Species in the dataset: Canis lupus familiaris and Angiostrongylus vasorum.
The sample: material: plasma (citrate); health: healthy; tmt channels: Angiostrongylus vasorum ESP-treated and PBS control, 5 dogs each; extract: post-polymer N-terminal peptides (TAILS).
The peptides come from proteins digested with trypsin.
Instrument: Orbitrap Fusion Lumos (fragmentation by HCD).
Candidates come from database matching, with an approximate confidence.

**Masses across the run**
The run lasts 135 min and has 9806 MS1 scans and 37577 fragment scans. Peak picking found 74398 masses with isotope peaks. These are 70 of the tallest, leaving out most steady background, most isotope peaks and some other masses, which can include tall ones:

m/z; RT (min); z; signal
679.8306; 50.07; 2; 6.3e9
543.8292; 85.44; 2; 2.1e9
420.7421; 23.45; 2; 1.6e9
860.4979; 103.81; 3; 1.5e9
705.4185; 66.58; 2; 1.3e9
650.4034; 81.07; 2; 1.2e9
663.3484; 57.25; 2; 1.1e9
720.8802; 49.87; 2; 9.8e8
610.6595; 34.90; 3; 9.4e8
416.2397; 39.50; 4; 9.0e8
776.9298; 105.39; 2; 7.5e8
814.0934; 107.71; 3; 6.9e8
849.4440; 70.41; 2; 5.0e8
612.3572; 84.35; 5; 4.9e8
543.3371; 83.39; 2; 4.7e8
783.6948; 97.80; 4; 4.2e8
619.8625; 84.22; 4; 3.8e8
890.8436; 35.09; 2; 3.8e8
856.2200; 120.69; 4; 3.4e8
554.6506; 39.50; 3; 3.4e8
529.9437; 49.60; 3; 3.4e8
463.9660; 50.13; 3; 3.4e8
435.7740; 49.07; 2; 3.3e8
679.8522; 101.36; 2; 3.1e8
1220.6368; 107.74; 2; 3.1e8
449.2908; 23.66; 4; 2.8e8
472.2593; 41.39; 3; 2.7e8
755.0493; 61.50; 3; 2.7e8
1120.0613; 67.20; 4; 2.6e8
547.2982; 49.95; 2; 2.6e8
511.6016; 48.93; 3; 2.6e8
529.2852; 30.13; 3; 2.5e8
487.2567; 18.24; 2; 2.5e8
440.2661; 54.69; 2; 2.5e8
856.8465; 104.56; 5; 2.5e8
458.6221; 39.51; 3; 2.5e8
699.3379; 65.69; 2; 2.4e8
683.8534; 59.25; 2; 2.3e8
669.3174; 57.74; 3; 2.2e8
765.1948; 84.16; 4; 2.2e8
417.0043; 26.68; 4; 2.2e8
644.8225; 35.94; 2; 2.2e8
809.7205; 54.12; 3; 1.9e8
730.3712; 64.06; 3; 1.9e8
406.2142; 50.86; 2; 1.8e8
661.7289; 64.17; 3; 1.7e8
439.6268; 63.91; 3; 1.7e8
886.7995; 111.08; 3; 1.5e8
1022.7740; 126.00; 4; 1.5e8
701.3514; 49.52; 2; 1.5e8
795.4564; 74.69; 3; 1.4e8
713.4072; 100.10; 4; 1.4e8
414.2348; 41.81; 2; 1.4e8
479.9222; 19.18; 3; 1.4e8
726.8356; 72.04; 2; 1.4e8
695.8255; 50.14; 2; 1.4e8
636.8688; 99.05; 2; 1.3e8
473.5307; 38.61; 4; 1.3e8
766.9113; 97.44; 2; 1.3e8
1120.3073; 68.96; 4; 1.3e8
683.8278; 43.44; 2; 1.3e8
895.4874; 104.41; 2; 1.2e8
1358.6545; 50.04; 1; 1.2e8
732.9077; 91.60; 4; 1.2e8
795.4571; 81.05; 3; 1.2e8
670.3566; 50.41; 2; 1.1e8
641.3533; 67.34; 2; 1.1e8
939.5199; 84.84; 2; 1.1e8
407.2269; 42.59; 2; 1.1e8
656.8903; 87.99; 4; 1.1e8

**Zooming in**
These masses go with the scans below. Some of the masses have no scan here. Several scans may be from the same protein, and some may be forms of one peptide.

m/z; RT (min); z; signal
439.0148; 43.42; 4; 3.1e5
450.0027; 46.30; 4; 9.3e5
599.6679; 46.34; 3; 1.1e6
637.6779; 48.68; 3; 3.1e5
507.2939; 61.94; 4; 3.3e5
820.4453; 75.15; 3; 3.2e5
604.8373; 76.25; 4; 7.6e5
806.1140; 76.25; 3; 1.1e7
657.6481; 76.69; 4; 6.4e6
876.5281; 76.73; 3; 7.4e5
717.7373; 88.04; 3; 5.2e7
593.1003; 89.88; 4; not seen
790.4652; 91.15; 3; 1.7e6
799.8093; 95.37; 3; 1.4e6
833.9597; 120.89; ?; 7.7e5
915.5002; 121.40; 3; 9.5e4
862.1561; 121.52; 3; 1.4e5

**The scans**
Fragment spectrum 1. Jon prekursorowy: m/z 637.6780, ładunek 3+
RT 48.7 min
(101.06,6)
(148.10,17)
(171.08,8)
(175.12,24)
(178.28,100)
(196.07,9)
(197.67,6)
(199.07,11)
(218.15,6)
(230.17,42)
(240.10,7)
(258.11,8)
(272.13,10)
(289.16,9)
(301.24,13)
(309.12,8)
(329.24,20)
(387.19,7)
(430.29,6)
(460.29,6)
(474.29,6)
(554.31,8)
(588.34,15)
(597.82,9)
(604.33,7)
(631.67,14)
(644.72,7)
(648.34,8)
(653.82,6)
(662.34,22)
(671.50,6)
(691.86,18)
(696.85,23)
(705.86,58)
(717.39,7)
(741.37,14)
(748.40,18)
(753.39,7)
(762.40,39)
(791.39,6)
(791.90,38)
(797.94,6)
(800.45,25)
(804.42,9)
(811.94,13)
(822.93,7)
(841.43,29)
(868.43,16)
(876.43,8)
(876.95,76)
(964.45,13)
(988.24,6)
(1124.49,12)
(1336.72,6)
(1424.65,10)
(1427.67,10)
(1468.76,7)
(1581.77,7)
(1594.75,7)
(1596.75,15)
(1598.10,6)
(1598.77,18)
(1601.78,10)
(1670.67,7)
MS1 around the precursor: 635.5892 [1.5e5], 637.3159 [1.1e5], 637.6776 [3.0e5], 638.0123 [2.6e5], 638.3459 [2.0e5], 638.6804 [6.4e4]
Sequence: (+229.16)-VTK(+229.16)C(+57.02)C(+57.02)SESLVNR
Probability correct: 0.99
Protein: Albumin (ALB, P49822, Canis lupus)
Peak assignments:
(101.06,6) = unassigned
(148.10,17) = unassigned
(171.08,8) = unassigned
(175.12,24) = y1
(178.28,100) = unassigned
(196.07,9) = unassigned
(197.67,6) = unassigned
(199.07,11) = unassigned
(218.15,6) = unassigned
(230.17,42) = intact tag
(240.10,7) = unassigned
(258.11,8) = unassigned
(272.13,10) = y2-NH3
(289.16,9) = y2
(301.24,13) = a1
(309.12,8) = unassigned
(329.24,20) = b1
(387.19,7) = unassigned
(430.29,6) = b2
(460.29,6) = unassigned
(474.29,6) = b4 2+
(554.31,8) = b5 2+
(588.34,15) = y5
(597.82,9) = b6 2+
(604.33,7) = unassigned
(631.67,14) = precursor-H2O 3+
(644.72,7) = unassigned
(648.34,8) = unassigned
(653.82,6) = unassigned
(662.34,22) = b7 2+
(671.50,6) = unassigned
(691.86,18) = unassigned
(696.85,23) = b8-H2O 2+
(705.86,58) = b8 2+
(717.39,7) = y6
(741.37,14) = y10 2+
(748.40,18) = unassigned
(753.39,7) = b9-H2O 2+
(762.40,39) = b9 2+
(791.39,6) = unassigned
(791.90,38) = y11 2+
(797.94,6) = unassigned
(800.45,25) = unassigned
(804.42,9) = y7
(811.94,13) = b10 2+
(822.93,7) = unassigned
(841.43,29) = unassigned
(868.43,16) = unassigned
(876.43,8) = unassigned
(876.95,76) = unassigned
(964.45,13) = y8
(988.24,6) = unassigned
(1124.49,12) = y9
(1336.72,6) = unassigned
(1424.65,10) = unassigned
(1427.67,10) = unassigned
(1468.76,7) = unassigned
(1581.77,7) = unassigned
(1594.75,7) = unassigned
(1596.75,15) = unassigned
(1598.10,6) = unassigned
(1598.77,18) = unassigned
(1601.78,10) = unassigned
(1670.67,7) = unassigned

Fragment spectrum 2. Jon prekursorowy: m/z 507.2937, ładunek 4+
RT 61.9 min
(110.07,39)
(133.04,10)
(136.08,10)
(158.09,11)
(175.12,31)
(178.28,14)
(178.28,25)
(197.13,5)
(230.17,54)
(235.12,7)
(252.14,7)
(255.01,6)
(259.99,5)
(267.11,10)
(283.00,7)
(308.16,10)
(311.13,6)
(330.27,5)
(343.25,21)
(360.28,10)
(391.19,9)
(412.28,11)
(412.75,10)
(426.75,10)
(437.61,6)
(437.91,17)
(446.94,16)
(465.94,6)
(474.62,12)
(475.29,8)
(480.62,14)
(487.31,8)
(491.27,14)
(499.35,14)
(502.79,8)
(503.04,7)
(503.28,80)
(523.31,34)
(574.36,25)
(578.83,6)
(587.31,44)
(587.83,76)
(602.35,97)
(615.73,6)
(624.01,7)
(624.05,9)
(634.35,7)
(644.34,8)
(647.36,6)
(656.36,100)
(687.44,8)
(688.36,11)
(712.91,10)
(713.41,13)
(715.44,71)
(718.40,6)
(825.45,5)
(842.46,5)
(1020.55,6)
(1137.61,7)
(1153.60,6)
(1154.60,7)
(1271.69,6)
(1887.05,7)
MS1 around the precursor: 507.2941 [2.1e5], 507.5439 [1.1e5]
Sequence: (+229.16)-LC(+57.02)VLHEK(+229.16)TPVSER
Probability correct: 0.99
Protein: Albumin (ALB, P49822, Canis lupus)
Peak assignments:
(110.07,39) = imm H
(133.04,10) = imm C(cam)
(136.08,10) = unassigned
(158.09,11) = y1-NH3
(175.12,31) = y1
(178.28,14) = unassigned
(178.28,25) = unassigned
(197.13,5) = internal PV
(230.17,54) = intact tag
(235.12,7) = unassigned
(252.14,7) = unassigned
(255.01,6) = unassigned
(259.99,5) = unassigned
(267.11,10) = internal HE
(283.00,7) = unassigned
(308.16,10) = unassigned
(311.13,6) = unassigned
(330.27,5) = unassigned
(343.25,21) = b1
(360.28,10) = unassigned
(391.19,9) = y3
(412.28,11) = unassigned
(412.75,10) = unassigned
(426.75,10) = b5 2+
(437.61,6) = unassigned
(437.91,17) = y9 3+
(446.94,16) = b7 3+
(465.94,6) = unassigned
(474.62,12) = unassigned
(475.29,8) = a2
(480.62,14) = b8 3+
(487.31,8) = internal EK(+229.16)
(491.27,14) = b6 2+
(499.35,14) = unassigned
(502.79,8) = precursor-H2O 4+
(503.04,7) = precursor-NH3 4+
(503.28,80) = b2
(523.31,34) = y7 2+
(574.36,25) = a3
(578.83,6) = y8-H2O 2+
(587.31,44) = y5
(587.83,76) = y8 2+
(602.35,97) = b3
(615.73,6) = unassigned
(624.01,7) = unassigned
(624.05,9) = unassigned
(634.35,7) = unassigned
(644.34,8) = unassigned
(647.36,6) = y9-H2O 2+
(656.36,100) = y9 2+
(687.44,8) = a4
(688.36,11) = y6
(712.91,10) = y10 2+
(713.41,13) = y10 2+ isotope
(715.44,71) = b4
(718.40,6) = unassigned
(825.45,5) = unassigned
(842.46,5) = y12 2+
(1020.55,6) = unassigned
(1137.61,7) = unassigned
(1153.60,6) = unassigned
(1154.60,7) = unassigned
(1271.69,6) = unassigned
(1887.05,7) = unassigned

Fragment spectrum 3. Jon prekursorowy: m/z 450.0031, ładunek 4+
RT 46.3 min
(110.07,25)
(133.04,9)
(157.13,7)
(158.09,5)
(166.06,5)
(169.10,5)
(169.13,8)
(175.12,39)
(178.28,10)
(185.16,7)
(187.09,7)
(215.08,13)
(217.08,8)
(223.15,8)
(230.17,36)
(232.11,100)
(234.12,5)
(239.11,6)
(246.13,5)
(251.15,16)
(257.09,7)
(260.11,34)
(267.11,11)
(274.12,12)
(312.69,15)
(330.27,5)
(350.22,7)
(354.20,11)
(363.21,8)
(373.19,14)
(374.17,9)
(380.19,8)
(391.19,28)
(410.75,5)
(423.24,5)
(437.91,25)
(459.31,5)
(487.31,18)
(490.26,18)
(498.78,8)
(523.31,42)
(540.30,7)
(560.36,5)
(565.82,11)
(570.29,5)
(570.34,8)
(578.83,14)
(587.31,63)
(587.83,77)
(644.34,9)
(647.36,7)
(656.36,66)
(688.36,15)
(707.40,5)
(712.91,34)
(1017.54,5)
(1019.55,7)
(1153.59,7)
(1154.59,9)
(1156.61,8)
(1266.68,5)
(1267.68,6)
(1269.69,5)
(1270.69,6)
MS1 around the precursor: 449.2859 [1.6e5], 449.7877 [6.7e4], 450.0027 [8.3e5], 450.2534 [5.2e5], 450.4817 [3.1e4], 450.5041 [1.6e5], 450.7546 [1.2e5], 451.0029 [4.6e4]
Relative to scan 2, the neutral mass is about 229.16 Da lighter. The peaks in common include scan 2's y3, y5, y6, y7 2+, y8 2+, y9 2+, y9 3+ and y10 2+. Shifted by that mass: that scan's b2 to 274.12, b3 to 373.19.
Sequence: LC(+57.02)VLHEK(+229.16)TPVSER
Probability correct: 0.99
Protein: Albumin (ALB, P49822, Canis lupus)
Peak assignments:
(110.07,25) = imm H
(133.04,9) = imm C(cam)
(157.13,7) = unassigned
(158.09,5) = y1-NH3
(166.06,5) = unassigned
(169.10,5) = unassigned
(169.13,8) = unassigned
(175.12,39) = y1
(178.28,10) = unassigned
(185.16,7) = unassigned
(187.09,7) = unassigned
(215.08,13) = unassigned
(217.08,8) = internal SE
(223.15,8) = internal LH-CO
(230.17,36) = intact tag
(232.11,100) = internal C(+57.02)V-CO
(234.12,5) = unassigned
(239.11,6) = internal HE-CO
(246.13,5) = a2
(251.15,16) = internal LH
(257.09,7) = unassigned
(260.11,34) = internal C(+57.02)V
(267.11,11) = internal HE
(274.12,12) = b2
(312.69,15) = unassigned
(330.27,5) = unassigned
(350.22,7) = internal VLH
(354.20,11) = unassigned
(363.21,8) = unassigned
(373.19,14) = b3
(374.17,9) = y3-NH3
(380.19,8) = internal LHE
(391.19,28) = y3
(410.75,5) = unassigned
(423.24,5) = unassigned
(437.91,25) = y9 3+
(459.31,5) = internal K(+229.16)T
(487.31,18) = internal EK(+229.16)
(490.26,18) = y4
(498.78,8) = unassigned
(523.31,42) = y7 2+
(540.30,7) = unassigned
(560.36,5) = unassigned
(565.82,11) = unassigned
(570.29,5) = y5-NH3
(570.34,8) = unassigned
(578.83,14) = y8-H2O 2+
(587.31,63) = y5
(587.83,77) = y8 2+
(644.34,9) = unassigned
(647.36,7) = y9-H2O 2+
(656.36,66) = y9 2+
(688.36,15) = y6
(707.40,5) = unassigned
(712.91,34) = y10 2+
(1017.54,5) = unassigned
(1019.55,7) = unassigned
(1153.59,7) = unassigned
(1154.59,9) = unassigned
(1156.61,8) = unassigned
(1266.68,5) = unassigned
(1267.68,6) = unassigned
(1269.69,5) = unassigned
(1270.69,6) = unassigned

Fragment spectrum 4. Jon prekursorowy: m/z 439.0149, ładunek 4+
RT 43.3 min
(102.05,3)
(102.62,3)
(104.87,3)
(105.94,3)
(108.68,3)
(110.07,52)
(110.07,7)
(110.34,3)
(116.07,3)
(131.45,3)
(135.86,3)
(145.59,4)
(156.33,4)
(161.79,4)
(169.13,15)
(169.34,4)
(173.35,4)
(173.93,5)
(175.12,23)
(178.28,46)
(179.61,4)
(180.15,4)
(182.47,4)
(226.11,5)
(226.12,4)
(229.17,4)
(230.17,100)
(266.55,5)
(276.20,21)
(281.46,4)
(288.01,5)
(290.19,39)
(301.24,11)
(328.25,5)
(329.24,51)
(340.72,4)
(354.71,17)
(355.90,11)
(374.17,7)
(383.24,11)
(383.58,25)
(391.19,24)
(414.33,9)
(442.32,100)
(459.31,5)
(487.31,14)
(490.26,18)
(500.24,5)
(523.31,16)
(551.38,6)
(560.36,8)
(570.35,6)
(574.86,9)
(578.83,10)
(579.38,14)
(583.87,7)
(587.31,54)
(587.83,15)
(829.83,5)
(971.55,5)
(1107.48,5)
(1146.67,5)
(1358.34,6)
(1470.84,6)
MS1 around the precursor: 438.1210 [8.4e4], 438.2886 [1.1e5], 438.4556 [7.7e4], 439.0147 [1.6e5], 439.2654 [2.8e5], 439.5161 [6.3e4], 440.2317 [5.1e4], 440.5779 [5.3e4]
Against scan 3, this peptide measures about 43.95 Da lighter. Recurring here: that scan's y1, y3, y4, y5, y7 2+ and y8 2+. Shifted by that mass: scan 3's b3 to 329.24 (b1 here).
Sequence: (+229.16)-VLHEK(+229.16)TPVSER
Probability correct: 0.99
Protein: Albumin (ALB, P49822, Canis lupus)
Peak assignments:
(102.05,3) = imm E
(102.62,3) = unassigned
(104.87,3) = unassigned
(105.94,3) = unassigned
(108.68,3) = unassigned
(110.07,52) = imm H
(110.07,7) = unassigned
(110.34,3) = unassigned
(116.07,3) = unassigned
(131.45,3) = unassigned
(135.86,3) = unassigned
(145.59,4) = unassigned
(156.33,4) = unassigned
(161.79,4) = unassigned
(169.13,15) = unassigned
(169.34,4) = unassigned
(173.35,4) = unassigned
(173.93,5) = unassigned
(175.12,23) = y1
(178.28,46) = unassigned
(179.61,4) = unassigned
(180.15,4) = unassigned
(182.47,4) = unassigned
(226.11,5) = unassigned
(226.12,4) = unassigned
(229.17,4) = unassigned
(230.17,100) = intact tag
(266.55,5) = unassigned
(276.20,21) = unassigned
(281.46,4) = unassigned
(288.01,5) = unassigned
(290.19,39) = b3 2+
(301.24,11) = a1
(328.25,5) = unassigned
(329.24,51) = b1
(340.72,4) = unassigned
(354.71,17) = b4 2+
(355.90,11) = b5 3+
(374.17,7) = y3-NH3
(383.24,11) = unassigned
(383.58,25) = unassigned
(391.19,24) = y3
(414.33,9) = a2
(442.32,100) = b2
(459.31,5) = internal K(+229.16)T
(487.31,14) = internal EK(+229.16)
(490.26,18) = y4
(500.24,5) = unassigned
(523.31,16) = y7 2+
(551.38,6) = a3
(560.36,8) = unassigned
(570.35,6) = unassigned
(574.86,9) = b6-H2O 2+
(578.83,10) = y8-H2O 2+
(579.38,14) = b3
(583.87,7) = b6 2+
(587.31,54) = y5
(587.83,15) = y8 2+
(829.83,5) = unassigned
(971.55,5) = unassigned
(1107.48,5) = unassigned
(1146.67,5) = unassigned
(1358.34,6) = unassigned
(1470.84,6) = unassigned

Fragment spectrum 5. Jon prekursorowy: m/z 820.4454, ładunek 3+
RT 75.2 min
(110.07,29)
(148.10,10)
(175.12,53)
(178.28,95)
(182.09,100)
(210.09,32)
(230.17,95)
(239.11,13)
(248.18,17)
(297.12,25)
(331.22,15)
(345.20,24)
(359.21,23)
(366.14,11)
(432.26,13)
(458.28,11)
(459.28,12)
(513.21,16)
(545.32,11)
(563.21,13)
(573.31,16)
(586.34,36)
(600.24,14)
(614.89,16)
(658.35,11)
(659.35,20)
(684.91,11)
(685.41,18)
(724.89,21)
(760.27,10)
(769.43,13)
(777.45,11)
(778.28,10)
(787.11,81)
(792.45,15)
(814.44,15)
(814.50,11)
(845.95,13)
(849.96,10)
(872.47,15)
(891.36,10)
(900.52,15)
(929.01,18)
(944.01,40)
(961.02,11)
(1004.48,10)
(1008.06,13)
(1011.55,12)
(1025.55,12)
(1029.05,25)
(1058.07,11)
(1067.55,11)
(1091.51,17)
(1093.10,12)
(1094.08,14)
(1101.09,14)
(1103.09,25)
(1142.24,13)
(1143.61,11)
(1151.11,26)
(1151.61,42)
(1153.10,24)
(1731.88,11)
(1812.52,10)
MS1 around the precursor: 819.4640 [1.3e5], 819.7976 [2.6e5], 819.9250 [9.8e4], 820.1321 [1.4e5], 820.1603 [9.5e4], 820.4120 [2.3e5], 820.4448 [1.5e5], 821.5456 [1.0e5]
Sequence: (+229.16)-DK(+100.02)PVLEK(+229.16)SQC(+57.02)LAEVER
Probability correct: 0.90
Protein: Albumin (ALB, P49822, Canis lupus)
Peak assignments:
(110.07,29) = unassigned
(148.10,10) = unassigned
(175.12,53) = y1
(178.28,95) = unassigned
(182.09,100) = unassigned
(210.09,32) = unassigned
(230.17,95) = intact tag
(239.11,13) = unassigned
(248.18,17) = unassigned
(297.12,25) = unassigned
(331.22,15) = unassigned
(345.20,24) = b1
(359.21,23) = unassigned
(366.14,11) = unassigned
(432.26,13) = unassigned
(458.28,11) = unassigned
(459.28,12) = unassigned
(513.21,16) = unassigned
(545.32,11) = a2
(563.21,13) = unassigned
(573.31,16) = b2
(586.34,36) = unassigned
(600.24,14) = unassigned
(614.89,16) = unassigned
(658.35,11) = unassigned
(659.35,20) = unassigned
(684.91,11) = b7 2+
(685.41,18) = b7 2+ isotope
(724.89,21) = y10 2+
(760.27,10) = unassigned
(769.43,13) = b4
(777.45,11) = unassigned
(778.28,10) = unassigned
(787.11,81) = unassigned
(792.45,15) = b9 2+
(814.44,15) = precursor-H2O 3+
(814.50,11) = unassigned
(845.95,13) = y12 2+
(849.96,10) = unassigned
(872.47,15) = b10 2+
(891.36,10) = unassigned
(900.52,15) = unassigned
(929.01,18) = b11 2+
(944.01,40) = y14 2+
(961.02,11) = unassigned
(1004.48,10) = y8
(1008.06,13) = unassigned
(1011.55,12) = b6
(1025.55,12) = unassigned
(1029.05,25) = b13 2+
(1058.07,11) = y15 2+
(1067.55,11) = unassigned
(1091.51,17) = y9
(1093.10,12) = unassigned
(1094.08,14) = unassigned
(1101.09,14) = unassigned
(1103.09,25) = unassigned
(1142.24,13) = unassigned
(1143.61,11) = unassigned
(1151.11,26) = unassigned
(1151.61,42) = unassigned
(1153.10,24) = unassigned
(1731.88,11) = unassigned
(1812.52,10) = unassigned

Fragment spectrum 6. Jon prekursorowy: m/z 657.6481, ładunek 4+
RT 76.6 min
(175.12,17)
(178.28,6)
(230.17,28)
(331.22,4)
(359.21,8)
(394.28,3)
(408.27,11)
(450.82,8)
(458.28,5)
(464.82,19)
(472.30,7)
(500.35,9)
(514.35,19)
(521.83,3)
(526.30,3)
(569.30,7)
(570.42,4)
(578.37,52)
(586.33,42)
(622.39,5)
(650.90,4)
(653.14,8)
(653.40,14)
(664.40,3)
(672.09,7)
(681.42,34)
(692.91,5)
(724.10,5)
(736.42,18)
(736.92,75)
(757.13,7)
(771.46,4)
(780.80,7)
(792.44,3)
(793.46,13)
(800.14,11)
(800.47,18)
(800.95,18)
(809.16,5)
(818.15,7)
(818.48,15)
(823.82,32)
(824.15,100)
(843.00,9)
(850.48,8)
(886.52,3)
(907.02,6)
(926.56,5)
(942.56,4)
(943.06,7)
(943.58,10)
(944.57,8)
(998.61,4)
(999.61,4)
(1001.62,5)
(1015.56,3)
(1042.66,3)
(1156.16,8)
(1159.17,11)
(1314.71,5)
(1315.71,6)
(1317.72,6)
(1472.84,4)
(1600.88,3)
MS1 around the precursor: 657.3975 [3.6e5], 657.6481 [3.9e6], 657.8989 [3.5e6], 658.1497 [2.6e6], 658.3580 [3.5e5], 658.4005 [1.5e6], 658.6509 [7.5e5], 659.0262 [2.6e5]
Sequence: (+229.16)-EVK(+229.16)LVESGGDLVK(+229.16)PGGSLR
Probability correct: 0.50
Other possibilities: (+229.16)-EVK(+229.16)LVESGGDLVK(+229.16)PGGSIR (0.50)
Protein: Ig heavy chain V region MOO (P01785, Canis lupus)
Peak assignments (top candidate):
(175.12,17) = y1
(178.28,6) = unassigned
(230.17,28) = intact tag
(331.22,4) = a1
(359.21,8) = b1
(394.28,3) = unassigned
(408.27,11) = b3 2+
(450.82,8) = unassigned
(458.28,5) = b2
(464.82,19) = b4 2+
(472.30,7) = y7 2+
(500.35,9) = unassigned
(514.35,19) = b5 2+
(521.83,3) = y8 2+
(526.30,3) = unassigned
(569.30,7) = y6-NH3
(570.42,4) = internal VK(+229.16)L
(578.37,52) = y9 2+
(586.33,42) = y6
(622.39,5) = b7 2+
(650.90,4) = b8 2+
(653.14,8) = precursor-H2O 4+
(653.40,14) = precursor-NH3 4+
(664.40,3) = y11 2+
(672.09,7) = unassigned
(681.42,34) = b13 3+
(692.91,5) = y12 2+
(724.10,5) = y17 3+
(736.42,18) = y13 2+
(736.92,75) = b10 2+
(757.13,7) = y18 3+
(771.46,4) = unassigned
(780.80,7) = b17 3+
(792.44,3) = unassigned
(793.46,13) = b11 2+
(800.14,11) = unassigned
(800.47,18) = unassigned
(800.95,18) = y14 2+
(809.16,5) = unassigned
(818.15,7) = unassigned
(818.48,15) = b18 3+
(823.82,32) = unassigned
(824.15,100) = unassigned
(843.00,9) = b12 2+
(850.48,8) = y15 2+
(886.52,3) = unassigned
(907.02,6) = y16 2+
(926.56,5) = y7-NH3
(942.56,4) = unassigned
(943.06,7) = unassigned
(943.58,10) = y7
(944.57,8) = unassigned
(998.61,4) = unassigned
(999.61,4) = unassigned
(1001.62,5) = unassigned
(1015.56,3) = unassigned
(1042.66,3) = y8
(1156.16,8) = unassigned
(1159.17,11) = unassigned
(1314.71,5) = unassigned
(1315.71,6) = unassigned
(1317.72,6) = unassigned
(1472.84,4) = b10
(1600.88,3) = y14

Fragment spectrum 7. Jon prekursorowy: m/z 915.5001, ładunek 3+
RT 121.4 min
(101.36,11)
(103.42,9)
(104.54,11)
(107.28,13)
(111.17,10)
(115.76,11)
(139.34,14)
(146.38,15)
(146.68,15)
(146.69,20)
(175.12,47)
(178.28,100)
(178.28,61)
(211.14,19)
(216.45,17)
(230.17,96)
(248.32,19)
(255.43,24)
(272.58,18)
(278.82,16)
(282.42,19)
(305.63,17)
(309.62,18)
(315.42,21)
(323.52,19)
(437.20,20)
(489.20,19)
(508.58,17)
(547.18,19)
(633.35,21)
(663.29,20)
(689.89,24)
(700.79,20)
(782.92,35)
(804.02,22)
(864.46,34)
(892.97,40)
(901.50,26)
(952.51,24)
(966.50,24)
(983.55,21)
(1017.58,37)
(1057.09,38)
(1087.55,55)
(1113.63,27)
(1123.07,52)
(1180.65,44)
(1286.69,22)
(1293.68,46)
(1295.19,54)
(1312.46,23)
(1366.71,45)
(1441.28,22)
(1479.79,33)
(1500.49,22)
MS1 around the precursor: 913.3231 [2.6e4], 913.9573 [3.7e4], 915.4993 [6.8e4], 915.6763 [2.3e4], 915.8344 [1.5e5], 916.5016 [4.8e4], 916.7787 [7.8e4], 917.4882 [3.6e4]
Sequence: (+229.16)-C(+57.02)ELFEK(+229.16)LGEYGFQNALLVR
Probability correct: 0.99
Protein: Albumin (ALB, P49822, Canis lupus)
Peak assignments:
(101.36,11) = unassigned
(103.42,9) = unassigned
(104.54,11) = unassigned
(107.28,13) = unassigned
(111.17,10) = unassigned
(115.76,11) = unassigned
(139.34,14) = unassigned
(146.38,15) = unassigned
(146.68,15) = unassigned
(146.69,20) = unassigned
(175.12,47) = y1
(178.28,100) = unassigned
(178.28,61) = unassigned
(211.14,19) = unassigned
(216.45,17) = unassigned
(230.17,96) = intact tag
(248.32,19) = unassigned
(255.43,24) = unassigned
(272.58,18) = unassigned
(278.82,16) = unassigned
(282.42,19) = unassigned
(305.63,17) = unassigned
(309.62,18) = unassigned
(315.42,21) = unassigned
(323.52,19) = unassigned
(437.20,20) = unassigned
(489.20,19) = unassigned
(508.58,17) = unassigned
(547.18,19) = unassigned
(633.35,21) = b6 2+
(663.29,20) = unassigned
(689.89,24) = b7 2+
(700.79,20) = unassigned
(782.92,35) = b9 2+
(804.02,22) = unassigned
(864.46,34) = b10 2+
(892.97,40) = b11 2+
(901.50,26) = unassigned
(952.51,24) = unassigned
(966.50,24) = b12 2+
(983.55,21) = y15 2+
(1017.58,37) = y9
(1057.09,38) = y16 2+
(1087.55,55) = b14 2+
(1113.63,27) = y17 2+
(1123.07,52) = b15 2+
(1180.65,44) = y10
(1286.69,22) = unassigned
(1293.68,46) = unassigned
(1295.19,54) = unassigned
(1312.46,23) = unassigned
(1366.71,45) = y12
(1441.28,22) = unassigned
(1479.79,33) = y13
(1500.49,22) = unassigned

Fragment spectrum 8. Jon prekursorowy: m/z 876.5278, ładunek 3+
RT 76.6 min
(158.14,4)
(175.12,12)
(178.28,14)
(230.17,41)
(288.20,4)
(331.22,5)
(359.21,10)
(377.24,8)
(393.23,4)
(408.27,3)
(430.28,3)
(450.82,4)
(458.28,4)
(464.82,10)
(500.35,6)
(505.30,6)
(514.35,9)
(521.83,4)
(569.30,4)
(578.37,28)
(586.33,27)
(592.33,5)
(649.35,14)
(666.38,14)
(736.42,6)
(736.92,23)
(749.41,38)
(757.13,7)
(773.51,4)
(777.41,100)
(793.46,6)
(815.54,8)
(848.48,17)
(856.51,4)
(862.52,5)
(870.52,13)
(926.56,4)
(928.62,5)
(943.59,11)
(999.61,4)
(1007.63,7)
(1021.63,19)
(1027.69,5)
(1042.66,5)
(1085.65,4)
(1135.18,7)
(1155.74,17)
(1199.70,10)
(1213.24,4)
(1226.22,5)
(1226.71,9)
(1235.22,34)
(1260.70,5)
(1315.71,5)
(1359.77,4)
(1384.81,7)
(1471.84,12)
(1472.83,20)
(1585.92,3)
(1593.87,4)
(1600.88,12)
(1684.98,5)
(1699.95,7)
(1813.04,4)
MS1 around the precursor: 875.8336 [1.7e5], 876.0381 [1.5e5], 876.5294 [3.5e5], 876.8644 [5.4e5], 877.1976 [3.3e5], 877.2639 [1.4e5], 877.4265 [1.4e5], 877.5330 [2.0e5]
Sequence: (+229.16)-EVK(+229.16)LVESGGDLVK(+229.16)PGGSLR
Probability correct: 0.50
Other possibilities: (+229.16)-EVK(+229.16)LVESGGDLVK(+229.16)PGGSIR (0.50)
Protein: Ig heavy chain V region MOO (P01785, Canis lupus)
Peak assignments (top candidate):
(158.14,4) = unassigned
(175.12,12) = y1
(178.28,14) = unassigned
(230.17,41) = intact tag
(288.20,4) = y2
(331.22,5) = a1
(359.21,10) = b1
(377.24,8) = unassigned
(393.23,4) = unassigned
(408.27,3) = b3 2+
(430.28,3) = a2
(450.82,4) = unassigned
(458.28,4) = b2
(464.82,10) = b4 2+
(500.35,6) = unassigned
(505.30,6) = unassigned
(514.35,9) = b5 2+
(521.83,4) = y8 2+
(569.30,4) = y6-NH3
(578.37,28) = y9 2+
(586.33,27) = y6
(592.33,5) = unassigned
(649.35,14) = unassigned
(666.38,14) = unassigned
(736.42,6) = y13 2+
(736.92,23) = b10 2+
(749.41,38) = unassigned
(757.13,7) = y18 3+
(773.51,4) = unassigned
(777.41,100) = unassigned
(793.46,6) = b11 2+
(815.54,8) = b3
(848.48,17) = unassigned
(856.51,4) = unassigned
(862.52,5) = unassigned
(870.52,13) = precursor-H2O 3+
(926.56,4) = y7-NH3
(928.62,5) = b4
(943.59,11) = y7
(999.61,4) = unassigned
(1007.63,7) = unassigned
(1021.63,19) = b13 2+
(1027.69,5) = b5
(1042.66,5) = y8
(1085.65,4) = y17 2+
(1135.18,7) = y18 2+
(1155.74,17) = y9
(1199.70,10) = unassigned
(1213.24,4) = unassigned
(1226.22,5) = unassigned
(1226.71,9) = unassigned
(1235.22,34) = unassigned
(1260.70,5) = unassigned
(1315.71,5) = unassigned
(1359.77,4) = unassigned
(1384.81,7) = y12
(1471.84,12) = y13
(1472.83,20) = b10
(1585.92,3) = b11
(1593.87,4) = unassigned
(1600.88,12) = y14
(1684.98,5) = b12
(1699.95,7) = y15
(1813.04,4) = y16

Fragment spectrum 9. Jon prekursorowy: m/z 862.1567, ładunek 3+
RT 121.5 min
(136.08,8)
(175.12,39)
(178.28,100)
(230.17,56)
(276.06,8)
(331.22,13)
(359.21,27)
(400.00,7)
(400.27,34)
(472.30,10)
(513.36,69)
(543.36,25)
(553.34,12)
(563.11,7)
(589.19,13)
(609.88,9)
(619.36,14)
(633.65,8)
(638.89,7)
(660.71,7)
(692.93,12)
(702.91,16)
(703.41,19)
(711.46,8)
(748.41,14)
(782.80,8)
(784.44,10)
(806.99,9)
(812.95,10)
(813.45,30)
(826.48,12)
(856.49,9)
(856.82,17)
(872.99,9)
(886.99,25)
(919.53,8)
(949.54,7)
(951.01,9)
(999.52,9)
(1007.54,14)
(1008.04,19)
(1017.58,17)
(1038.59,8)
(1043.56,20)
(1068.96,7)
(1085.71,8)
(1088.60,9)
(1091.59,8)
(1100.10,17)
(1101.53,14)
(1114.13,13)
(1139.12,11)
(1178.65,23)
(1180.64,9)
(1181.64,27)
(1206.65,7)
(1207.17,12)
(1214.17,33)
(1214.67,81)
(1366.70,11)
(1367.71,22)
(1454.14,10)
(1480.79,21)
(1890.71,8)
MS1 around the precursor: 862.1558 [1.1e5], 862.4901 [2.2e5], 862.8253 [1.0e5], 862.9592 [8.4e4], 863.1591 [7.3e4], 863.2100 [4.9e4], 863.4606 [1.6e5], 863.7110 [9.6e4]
Against scan 7, this peptide measures about 160.03 Da lighter. The peaks in common include that scan's y1, y9, y10 and y12. Moved by the same mass, divided by the ion's charge: scan 7's b6 2+ to 553.34 (b5 2+ here), b7 2+ to 609.88 (b6 2+ here), b9 2+ to 702.91 (b8 2+ here), b10 2+ to 784.44 (b9 2+ here), b11 2+ to 812.95 (b10 2+ here).
Sequence: (+229.16)-ELFEK(+229.16)LGEYGFQNALLVR
Probability correct: 0.99
Protein: Albumin (ALB, P49822, Canis lupus)
Peak assignments:
(136.08,8) = imm Y
(175.12,39) = y1
(178.28,100) = unassigned
(230.17,56) = intact tag
(276.06,8) = unassigned
(331.22,13) = a1
(359.21,27) = b1
(400.00,7) = unassigned
(400.27,34) = unassigned
(472.30,10) = b2
(513.36,69) = unassigned
(543.36,25) = unassigned
(553.34,12) = b5 2+
(563.11,7) = unassigned
(589.19,13) = unassigned
(609.88,9) = b6 2+
(619.36,14) = b3
(633.65,8) = unassigned
(638.89,7) = unassigned
(660.71,7) = unassigned
(692.93,12) = unassigned
(702.91,16) = b8 2+
(703.41,19) = b8 2+ isotope
(711.46,8) = unassigned
(748.41,14) = b4
(782.80,8) = unassigned
(784.44,10) = b9 2+
(806.99,9) = unassigned
(812.95,10) = b10 2+
(813.45,30) = unassigned
(826.48,12) = unassigned
(856.49,9) = precursor-NH3 3+
(856.82,17) = precursor-NH3 3+ isotope
(872.99,9) = unassigned
(886.99,25) = unassigned
(919.53,8) = unassigned
(949.54,7) = unassigned
(951.01,9) = unassigned
(999.52,9) = unassigned
(1007.54,14) = b13 2+
(1008.04,19) = b13 2+ isotope
(1017.58,17) = y9
(1038.59,8) = unassigned
(1043.56,20) = unassigned
(1068.96,7) = unassigned
(1085.71,8) = unassigned
(1088.60,9) = unassigned
(1091.59,8) = unassigned
(1100.10,17) = unassigned
(1101.53,14) = unassigned
(1114.13,13) = unassigned
(1139.12,11) = unassigned
(1178.65,23) = unassigned
(1180.64,9) = y10
(1181.64,27) = unassigned
(1206.65,7) = unassigned
(1207.17,12) = unassigned
(1214.17,33) = unassigned
(1214.67,81) = unassigned
(1366.70,11) = y12
(1367.71,22) = unassigned
(1454.14,10) = unassigned
(1480.79,21) = unassigned
(1890.71,8) = unassigned

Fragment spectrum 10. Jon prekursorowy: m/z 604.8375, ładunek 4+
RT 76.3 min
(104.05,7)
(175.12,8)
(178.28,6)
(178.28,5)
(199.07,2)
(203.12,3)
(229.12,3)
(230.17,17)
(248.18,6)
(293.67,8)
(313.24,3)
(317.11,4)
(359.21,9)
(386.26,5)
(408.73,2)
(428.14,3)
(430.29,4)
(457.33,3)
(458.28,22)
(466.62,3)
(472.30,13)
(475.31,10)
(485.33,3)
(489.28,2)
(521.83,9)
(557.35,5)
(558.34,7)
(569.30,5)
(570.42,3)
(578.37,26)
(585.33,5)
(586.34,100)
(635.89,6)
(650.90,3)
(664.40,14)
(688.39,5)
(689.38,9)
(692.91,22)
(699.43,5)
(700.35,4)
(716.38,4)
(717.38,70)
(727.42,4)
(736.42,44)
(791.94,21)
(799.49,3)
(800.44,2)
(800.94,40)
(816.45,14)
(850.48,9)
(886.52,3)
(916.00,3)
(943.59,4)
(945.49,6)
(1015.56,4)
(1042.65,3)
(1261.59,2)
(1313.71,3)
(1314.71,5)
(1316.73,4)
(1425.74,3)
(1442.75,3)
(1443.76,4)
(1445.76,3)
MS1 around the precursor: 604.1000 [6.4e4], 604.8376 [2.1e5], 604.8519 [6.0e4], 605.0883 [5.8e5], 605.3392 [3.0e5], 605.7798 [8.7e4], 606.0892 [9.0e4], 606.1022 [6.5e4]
Sequence: (+229.16)-EVQMVESGGDLVK(+229.16)PGGSLR
Probability correct: 0.99
Protein: a variant or close relative of Ig-like domain-containing protein (A0A8C0Q6U1, Canis lupus)
Peak assignments:
(104.05,7) = imm M
(175.12,8) = y1
(178.28,6) = unassigned
(178.28,5) = unassigned
(199.07,2) = unassigned
(203.12,3) = unassigned
(229.12,3) = internal VE
(230.17,17) = intact tag
(248.18,6) = unassigned
(293.67,8) = y6 2+
(313.24,3) = unassigned
(317.11,4) = internal SGGD
(359.21,9) = b1
(386.26,5) = unassigned
(408.73,2) = unassigned
(428.14,3) = unassigned
(430.29,4) = a2
(457.33,3) = internal VK(+229.16)
(458.28,22) = b2
(466.62,3) = unassigned
(472.30,13) = y7 2+
(475.31,10) = unassigned
(485.33,3) = unassigned
(489.28,2) = y5
(521.83,9) = y8 2+
(557.35,5) = unassigned
(558.34,7) = a3
(569.30,5) = unassigned
(570.42,3) = internal LVK(+229.16)
(578.37,26) = y9 2+
(585.33,5) = unassigned
(586.34,100) = b3
(635.89,6) = y10 2+
(650.90,3) = unassigned
(664.40,14) = y11 2+
(688.39,5) = unassigned
(689.38,9) = a4
(692.91,22) = y12 2+
(699.43,5) = unassigned
(700.35,4) = b4-NH3
(716.38,4) = unassigned
(717.38,70) = b4
(727.42,4) = y13-H2O 2+
(736.42,44) = y13 2+
(791.94,21) = y14-H2O 2+
(799.49,3) = unassigned
(800.44,2) = unassigned
(800.94,40) = y14 2+
(816.45,14) = b5
(850.48,9) = y15 2+
(886.52,3) = unassigned
(916.00,3) = b13 2+
(943.59,4) = y7
(945.49,6) = b6
(1015.56,4) = unassigned
(1042.65,3) = y8
(1261.59,2) = b10
(1313.71,3) = unassigned
(1314.71,5) = unassigned
(1316.73,4) = unassigned
(1425.74,3) = unassigned
(1442.75,3) = unassigned
(1443.76,4) = unassigned
(1445.76,3) = unassigned

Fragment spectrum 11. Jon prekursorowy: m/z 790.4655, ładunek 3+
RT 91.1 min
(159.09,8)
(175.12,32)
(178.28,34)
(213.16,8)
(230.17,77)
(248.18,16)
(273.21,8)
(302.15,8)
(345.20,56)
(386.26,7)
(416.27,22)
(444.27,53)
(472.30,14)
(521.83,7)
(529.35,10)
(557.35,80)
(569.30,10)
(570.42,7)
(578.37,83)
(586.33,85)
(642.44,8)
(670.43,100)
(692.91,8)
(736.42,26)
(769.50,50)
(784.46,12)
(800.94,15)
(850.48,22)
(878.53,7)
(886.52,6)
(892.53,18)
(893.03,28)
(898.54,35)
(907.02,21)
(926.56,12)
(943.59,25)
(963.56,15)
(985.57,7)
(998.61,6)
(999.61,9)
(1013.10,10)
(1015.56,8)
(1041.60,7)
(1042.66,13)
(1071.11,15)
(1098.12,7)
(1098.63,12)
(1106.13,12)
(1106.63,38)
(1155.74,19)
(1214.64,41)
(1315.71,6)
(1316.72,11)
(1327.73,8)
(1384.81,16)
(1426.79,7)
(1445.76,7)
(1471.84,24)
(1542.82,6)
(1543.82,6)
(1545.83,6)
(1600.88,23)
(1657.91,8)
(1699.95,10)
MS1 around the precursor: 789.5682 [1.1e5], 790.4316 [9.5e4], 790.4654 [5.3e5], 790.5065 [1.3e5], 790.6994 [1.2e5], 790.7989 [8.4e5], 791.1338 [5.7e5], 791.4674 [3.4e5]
Sequence: (+229.16)-VK(+100.02)LVESGGDLVK(+229.16)PGGSLR
Probability correct: 0.45
Other possibilities: (+229.16)-VK(+100.02)LVESGGDLVK(+229.16)PGGSIR (0.45)
Protein: Ig heavy chain V region MOO (P01785, Canis lupus)
Peak assignments (top candidate):
(159.09,8) = unassigned
(175.12,32) = y1
(178.28,34) = unassigned
(213.16,8) = internal LV
(230.17,77) = intact tag
(248.18,16) = unassigned
(273.21,8) = unassigned
(302.15,8) = unassigned
(345.20,56) = unassigned
(386.26,7) = unassigned
(416.27,22) = unassigned
(444.27,53) = unassigned
(472.30,14) = y7 2+
(521.83,7) = y8 2+
(529.35,10) = a2
(557.35,80) = b2
(569.30,10) = y6-NH3
(570.42,7) = internal LVK(+229.16)
(578.37,83) = y9 2+
(586.33,85) = y6
(642.44,8) = a3
(670.43,100) = b3
(692.91,8) = y12 2+
(736.42,26) = y13 2+
(769.50,50) = b4
(784.46,12) = precursor-H2O 3+
(800.94,15) = y14 2+
(850.48,22) = y15 2+
(878.53,7) = unassigned
(886.52,6) = unassigned
(892.53,18) = b12 2+
(893.03,28) = b12 2+ isotope
(898.54,35) = b5
(907.02,21) = y16 2+
(926.56,12) = y7-NH3
(943.59,25) = y7
(963.56,15) = unassigned
(985.57,7) = b6
(998.61,6) = unassigned
(999.61,9) = unassigned
(1013.10,10) = unassigned
(1015.56,8) = unassigned
(1041.60,7) = b16 2+
(1042.66,13) = y8
(1071.11,15) = unassigned
(1098.12,7) = unassigned
(1098.63,12) = unassigned
(1106.13,12) = unassigned
(1106.63,38) = unassigned
(1155.74,19) = y9
(1214.64,41) = b9
(1315.71,6) = unassigned
(1316.72,11) = unassigned
(1327.73,8) = b10
(1384.81,16) = y12
(1426.79,7) = b11
(1445.76,7) = unassigned
(1471.84,24) = y13
(1542.82,6) = unassigned
(1543.82,6) = unassigned
(1545.83,6) = unassigned
(1600.88,23) = y14
(1657.91,8) = unassigned
(1699.95,10) = y15

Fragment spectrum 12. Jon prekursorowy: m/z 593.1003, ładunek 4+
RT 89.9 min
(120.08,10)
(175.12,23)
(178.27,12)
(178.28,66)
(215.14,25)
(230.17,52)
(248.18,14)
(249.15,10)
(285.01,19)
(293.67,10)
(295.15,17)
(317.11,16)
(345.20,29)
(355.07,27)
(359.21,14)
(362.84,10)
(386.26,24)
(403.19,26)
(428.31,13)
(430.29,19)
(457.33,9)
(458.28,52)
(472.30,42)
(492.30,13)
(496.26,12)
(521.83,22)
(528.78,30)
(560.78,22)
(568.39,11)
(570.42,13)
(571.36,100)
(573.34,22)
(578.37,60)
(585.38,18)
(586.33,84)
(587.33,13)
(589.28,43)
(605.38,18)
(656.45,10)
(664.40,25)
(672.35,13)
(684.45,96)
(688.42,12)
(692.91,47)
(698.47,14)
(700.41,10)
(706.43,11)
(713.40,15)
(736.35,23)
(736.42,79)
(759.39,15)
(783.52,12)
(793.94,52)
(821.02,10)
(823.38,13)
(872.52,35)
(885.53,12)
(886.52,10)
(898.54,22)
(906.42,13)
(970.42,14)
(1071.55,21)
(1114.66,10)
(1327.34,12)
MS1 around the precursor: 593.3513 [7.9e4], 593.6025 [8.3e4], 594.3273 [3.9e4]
Sequence: (+229.16)-VK(+100.02)LVESGGDLVK(+229.16)PGGSLR
Probability correct: 0.20
Other possibilities: (+229.16)-VK(+100.02)LVESGGDLVK(+229.16)PGGSIR (0.20); something unlisted (0.60)
Protein: Ig heavy chain V region MOO (P01785, Canis lupus), if the peptide is right
Peak assignments (top candidate):
(120.08,10) = unassigned
(175.12,23) = y1
(178.27,12) = unassigned
(178.28,66) = unassigned
(215.14,25) = unassigned
(230.17,52) = intact tag
(248.18,14) = unassigned
(249.15,10) = unassigned
(285.01,19) = unassigned
(293.67,10) = y6 2+
(295.15,17) = unassigned
(317.11,16) = internal SGGD
(345.20,29) = unassigned
(355.07,27) = unassigned
(359.21,14) = unassigned
(362.84,10) = unassigned
(386.26,24) = unassigned
(403.19,26) = unassigned
(428.31,13) = unassigned
(430.29,19) = unassigned
(457.33,9) = unassigned
(458.28,52) = unassigned
(472.30,42) = y7 2+
(492.30,13) = unassigned
(496.26,12) = unassigned
(521.83,22) = y8 2+
(528.78,30) = unassigned
(560.78,22) = unassigned
(568.39,11) = unassigned
(570.42,13) = internal LVK(+229.16)
(571.36,100) = unassigned
(573.34,22) = unassigned
(578.37,60) = y9 2+
(585.38,18) = unassigned
(586.33,84) = y6
(587.33,13) = unassigned
(589.28,43) = unassigned
(605.38,18) = unassigned
(656.45,10) = unassigned
(664.40,25) = y11 2+
(672.35,13) = unassigned
(684.45,96) = unassigned
(688.42,12) = unassigned
(692.91,47) = y12 2+
(698.47,14) = unassigned
(700.41,10) = unassigned
(706.43,11) = unassigned
(713.40,15) = unassigned
(736.35,23) = unassigned
(736.42,79) = y13 2+
(759.39,15) = unassigned
(783.52,12) = unassigned
(793.94,52) = unassigned
(821.02,10) = unassigned
(823.38,13) = unassigned
(872.52,35) = unassigned
(885.53,12) = unassigned
(886.52,10) = unassigned
(898.54,22) = b5
(906.42,13) = unassigned
(970.42,14) = unassigned
(1071.55,21) = unassigned
(1114.66,10) = unassigned
(1327.34,12) = unassigned

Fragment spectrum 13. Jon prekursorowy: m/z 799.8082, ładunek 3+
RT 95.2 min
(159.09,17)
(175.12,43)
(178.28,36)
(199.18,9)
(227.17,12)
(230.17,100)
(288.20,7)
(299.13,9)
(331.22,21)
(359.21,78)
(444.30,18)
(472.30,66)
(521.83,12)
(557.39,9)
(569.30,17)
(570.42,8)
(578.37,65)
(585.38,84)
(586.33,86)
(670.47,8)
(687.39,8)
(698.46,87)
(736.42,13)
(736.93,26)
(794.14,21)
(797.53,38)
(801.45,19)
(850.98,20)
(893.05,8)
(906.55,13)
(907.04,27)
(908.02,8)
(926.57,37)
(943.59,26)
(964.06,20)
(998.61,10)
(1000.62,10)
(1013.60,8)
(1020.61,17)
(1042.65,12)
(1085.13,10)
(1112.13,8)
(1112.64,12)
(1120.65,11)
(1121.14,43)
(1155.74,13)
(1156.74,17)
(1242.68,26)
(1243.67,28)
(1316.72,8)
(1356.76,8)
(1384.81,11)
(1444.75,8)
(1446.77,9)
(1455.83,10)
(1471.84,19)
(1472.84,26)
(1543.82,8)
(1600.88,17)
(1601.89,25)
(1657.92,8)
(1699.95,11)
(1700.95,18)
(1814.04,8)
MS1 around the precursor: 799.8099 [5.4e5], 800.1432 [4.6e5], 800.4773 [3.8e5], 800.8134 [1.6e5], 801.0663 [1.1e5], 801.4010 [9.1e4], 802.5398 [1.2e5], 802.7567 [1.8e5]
Sequence: (+229.16)-EINLNNMK(+229.16)RTPIPQIR picked at isotope +2
Probability correct: 0.75
Other possibilities: something unlisted (0.25)
Protein: Tropomodulin (A0A0K0DLP2, Angiostrongylus cantonensis), if the peptide is right
Peak assignments:
(159.09,17) = unassigned
(175.12,43) = y1
(178.28,36) = unassigned
(199.18,9) = unassigned
(227.17,12) = unassigned
(230.17,100) = intact tag
(288.20,7) = y2
(299.13,9) = unassigned
(331.22,21) = a1
(359.21,78) = b1
(444.30,18) = a2
(472.30,66) = b2
(521.83,12) = unassigned
(557.39,9) = unassigned
(569.30,17) = unassigned
(570.42,8) = unassigned
(578.37,65) = unassigned
(585.38,84) = unassigned
(586.33,86) = unassigned
(670.47,8) = unassigned
(687.39,8) = unassigned
(698.46,87) = unassigned
(736.42,13) = unassigned
(736.93,26) = unassigned
(794.14,21) = unassigned
(797.53,38) = unassigned
(801.45,19) = unassigned
(850.98,20) = unassigned
(893.05,8) = unassigned
(906.55,13) = unassigned
(907.04,27) = unassigned
(908.02,8) = unassigned
(926.57,37) = unassigned
(943.59,26) = unassigned
(964.06,20) = unassigned
(998.61,10) = unassigned
(1000.62,10) = unassigned
(1013.60,8) = unassigned
(1020.61,17) = unassigned
(1042.65,12) = unassigned
(1085.13,10) = unassigned
(1112.13,8) = unassigned
(1112.64,12) = unassigned
(1120.65,11) = unassigned
(1121.14,43) = unassigned
(1155.74,13) = unassigned
(1156.74,17) = unassigned
(1242.68,26) = unassigned
(1243.67,28) = unassigned
(1316.72,8) = unassigned
(1356.76,8) = unassigned
(1384.81,11) = unassigned
(1444.75,8) = unassigned
(1446.77,9) = unassigned
(1455.83,10) = unassigned
(1471.84,19) = unassigned
(1472.84,26) = unassigned
(1543.82,8) = unassigned
(1600.88,17) = unassigned
(1601.89,25) = unassigned
(1657.92,8) = unassigned
(1699.95,11) = unassigned
(1700.95,18) = unassigned
(1814.04,8) = unassigned

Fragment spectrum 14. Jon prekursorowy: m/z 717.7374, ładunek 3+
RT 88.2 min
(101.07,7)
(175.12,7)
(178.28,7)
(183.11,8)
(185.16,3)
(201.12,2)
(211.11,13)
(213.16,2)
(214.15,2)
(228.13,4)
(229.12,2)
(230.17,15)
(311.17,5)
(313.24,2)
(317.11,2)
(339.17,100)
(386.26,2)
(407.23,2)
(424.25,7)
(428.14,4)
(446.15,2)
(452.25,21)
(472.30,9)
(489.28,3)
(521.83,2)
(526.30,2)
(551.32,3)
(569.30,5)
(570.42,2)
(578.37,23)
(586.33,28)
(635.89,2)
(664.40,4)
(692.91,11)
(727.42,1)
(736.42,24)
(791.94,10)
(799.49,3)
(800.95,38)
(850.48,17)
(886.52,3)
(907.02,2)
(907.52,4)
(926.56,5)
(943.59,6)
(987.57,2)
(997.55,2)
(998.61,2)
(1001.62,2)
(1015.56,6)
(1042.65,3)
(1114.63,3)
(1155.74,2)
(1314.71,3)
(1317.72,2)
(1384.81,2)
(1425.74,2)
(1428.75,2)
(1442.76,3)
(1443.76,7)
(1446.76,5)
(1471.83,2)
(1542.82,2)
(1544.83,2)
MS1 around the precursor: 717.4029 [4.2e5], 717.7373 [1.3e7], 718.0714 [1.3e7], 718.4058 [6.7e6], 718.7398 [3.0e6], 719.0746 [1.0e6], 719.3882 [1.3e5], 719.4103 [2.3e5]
Sequence: none found

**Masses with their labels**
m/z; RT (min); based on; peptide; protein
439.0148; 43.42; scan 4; (+229.16)-VLHEK(+229.16)TPVSER; ALB
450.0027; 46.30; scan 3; LC(+57.02)VLHEK(+229.16)TPVSER; ALB
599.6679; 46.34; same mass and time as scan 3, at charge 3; LC(+57.02)VLHEK(+229.16)TPVSER; ALB
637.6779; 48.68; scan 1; (+229.16)-VTK(+229.16)C(+57.02)C(+57.02)SESLVNR; ALB
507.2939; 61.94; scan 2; (+229.16)-LC(+57.02)VLHEK(+229.16)TPVSER; ALB
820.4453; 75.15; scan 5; (+229.16)-DK(+100.02)PVLEK(+229.16)SQC(+57.02)LAEVER; ALB
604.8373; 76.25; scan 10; (+229.16)-EVQMVESGGDLVK(+229.16)PGGSLR; a variant or close relative of Ig-like domain-containing protein (A0A8C0Q6U1)
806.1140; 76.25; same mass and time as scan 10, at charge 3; (+229.16)-EVQMVESGGDLVK(+229.16)PGGSLR; a variant or close relative of Ig-like domain-containing protein (A0A8C0Q6U1)
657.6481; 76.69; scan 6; (+229.16)-EVK(+229.16)LVESGGDLVK(+229.16)PGGSLR (I or L uncertain); Ig heavy chain V region MOO (P01785)
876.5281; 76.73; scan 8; (+229.16)-EVK(+229.16)LVESGGDLVK(+229.16)PGGSLR (I or L uncertain); Ig heavy chain V region MOO (P01785)
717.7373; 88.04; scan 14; unknown; -
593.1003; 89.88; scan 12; (+229.16)-VK(+100.02)LVESGGDLVK(+229.16)PGGSLR (only a guess); Ig heavy chain V region MOO (P01785), if the peptide is right
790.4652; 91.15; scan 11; (+229.16)-VK(+100.02)LVESGGDLVK(+229.16)PGGSLR (I or L uncertain); Ig heavy chain V region MOO (P01785)
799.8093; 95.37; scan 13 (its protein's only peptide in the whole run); (+229.16)-EINLNNMK(+229.16)RTPIPQIR picked at isotope +2 (uncertain); Tropomodulin (A0A0K0DLP2), if the peptide is right (rests on one peptide)
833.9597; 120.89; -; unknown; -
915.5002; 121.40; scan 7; (+229.16)-C(+57.02)ELFEK(+229.16)LGEYGFQNALLVR; ALB
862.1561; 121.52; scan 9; (+229.16)-ELFEK(+229.16)LGEYGFQNALLVR; ALB

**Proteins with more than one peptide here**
- Scans 1, 2, 3, 4, 5, 7 and 9: 6 peptides of Albumin (ALB, P49822, Canis lupus). These scans cover residues 304-319, 416-434 and 484-508 of its 608 residues.
- Scans 6, 8 and 11: 2 peptides of Ig heavy chain V region MOO (P01785, Canis lupus). These scans cover residues 1-19 of its 117 residues. Scan 12 may belong here too.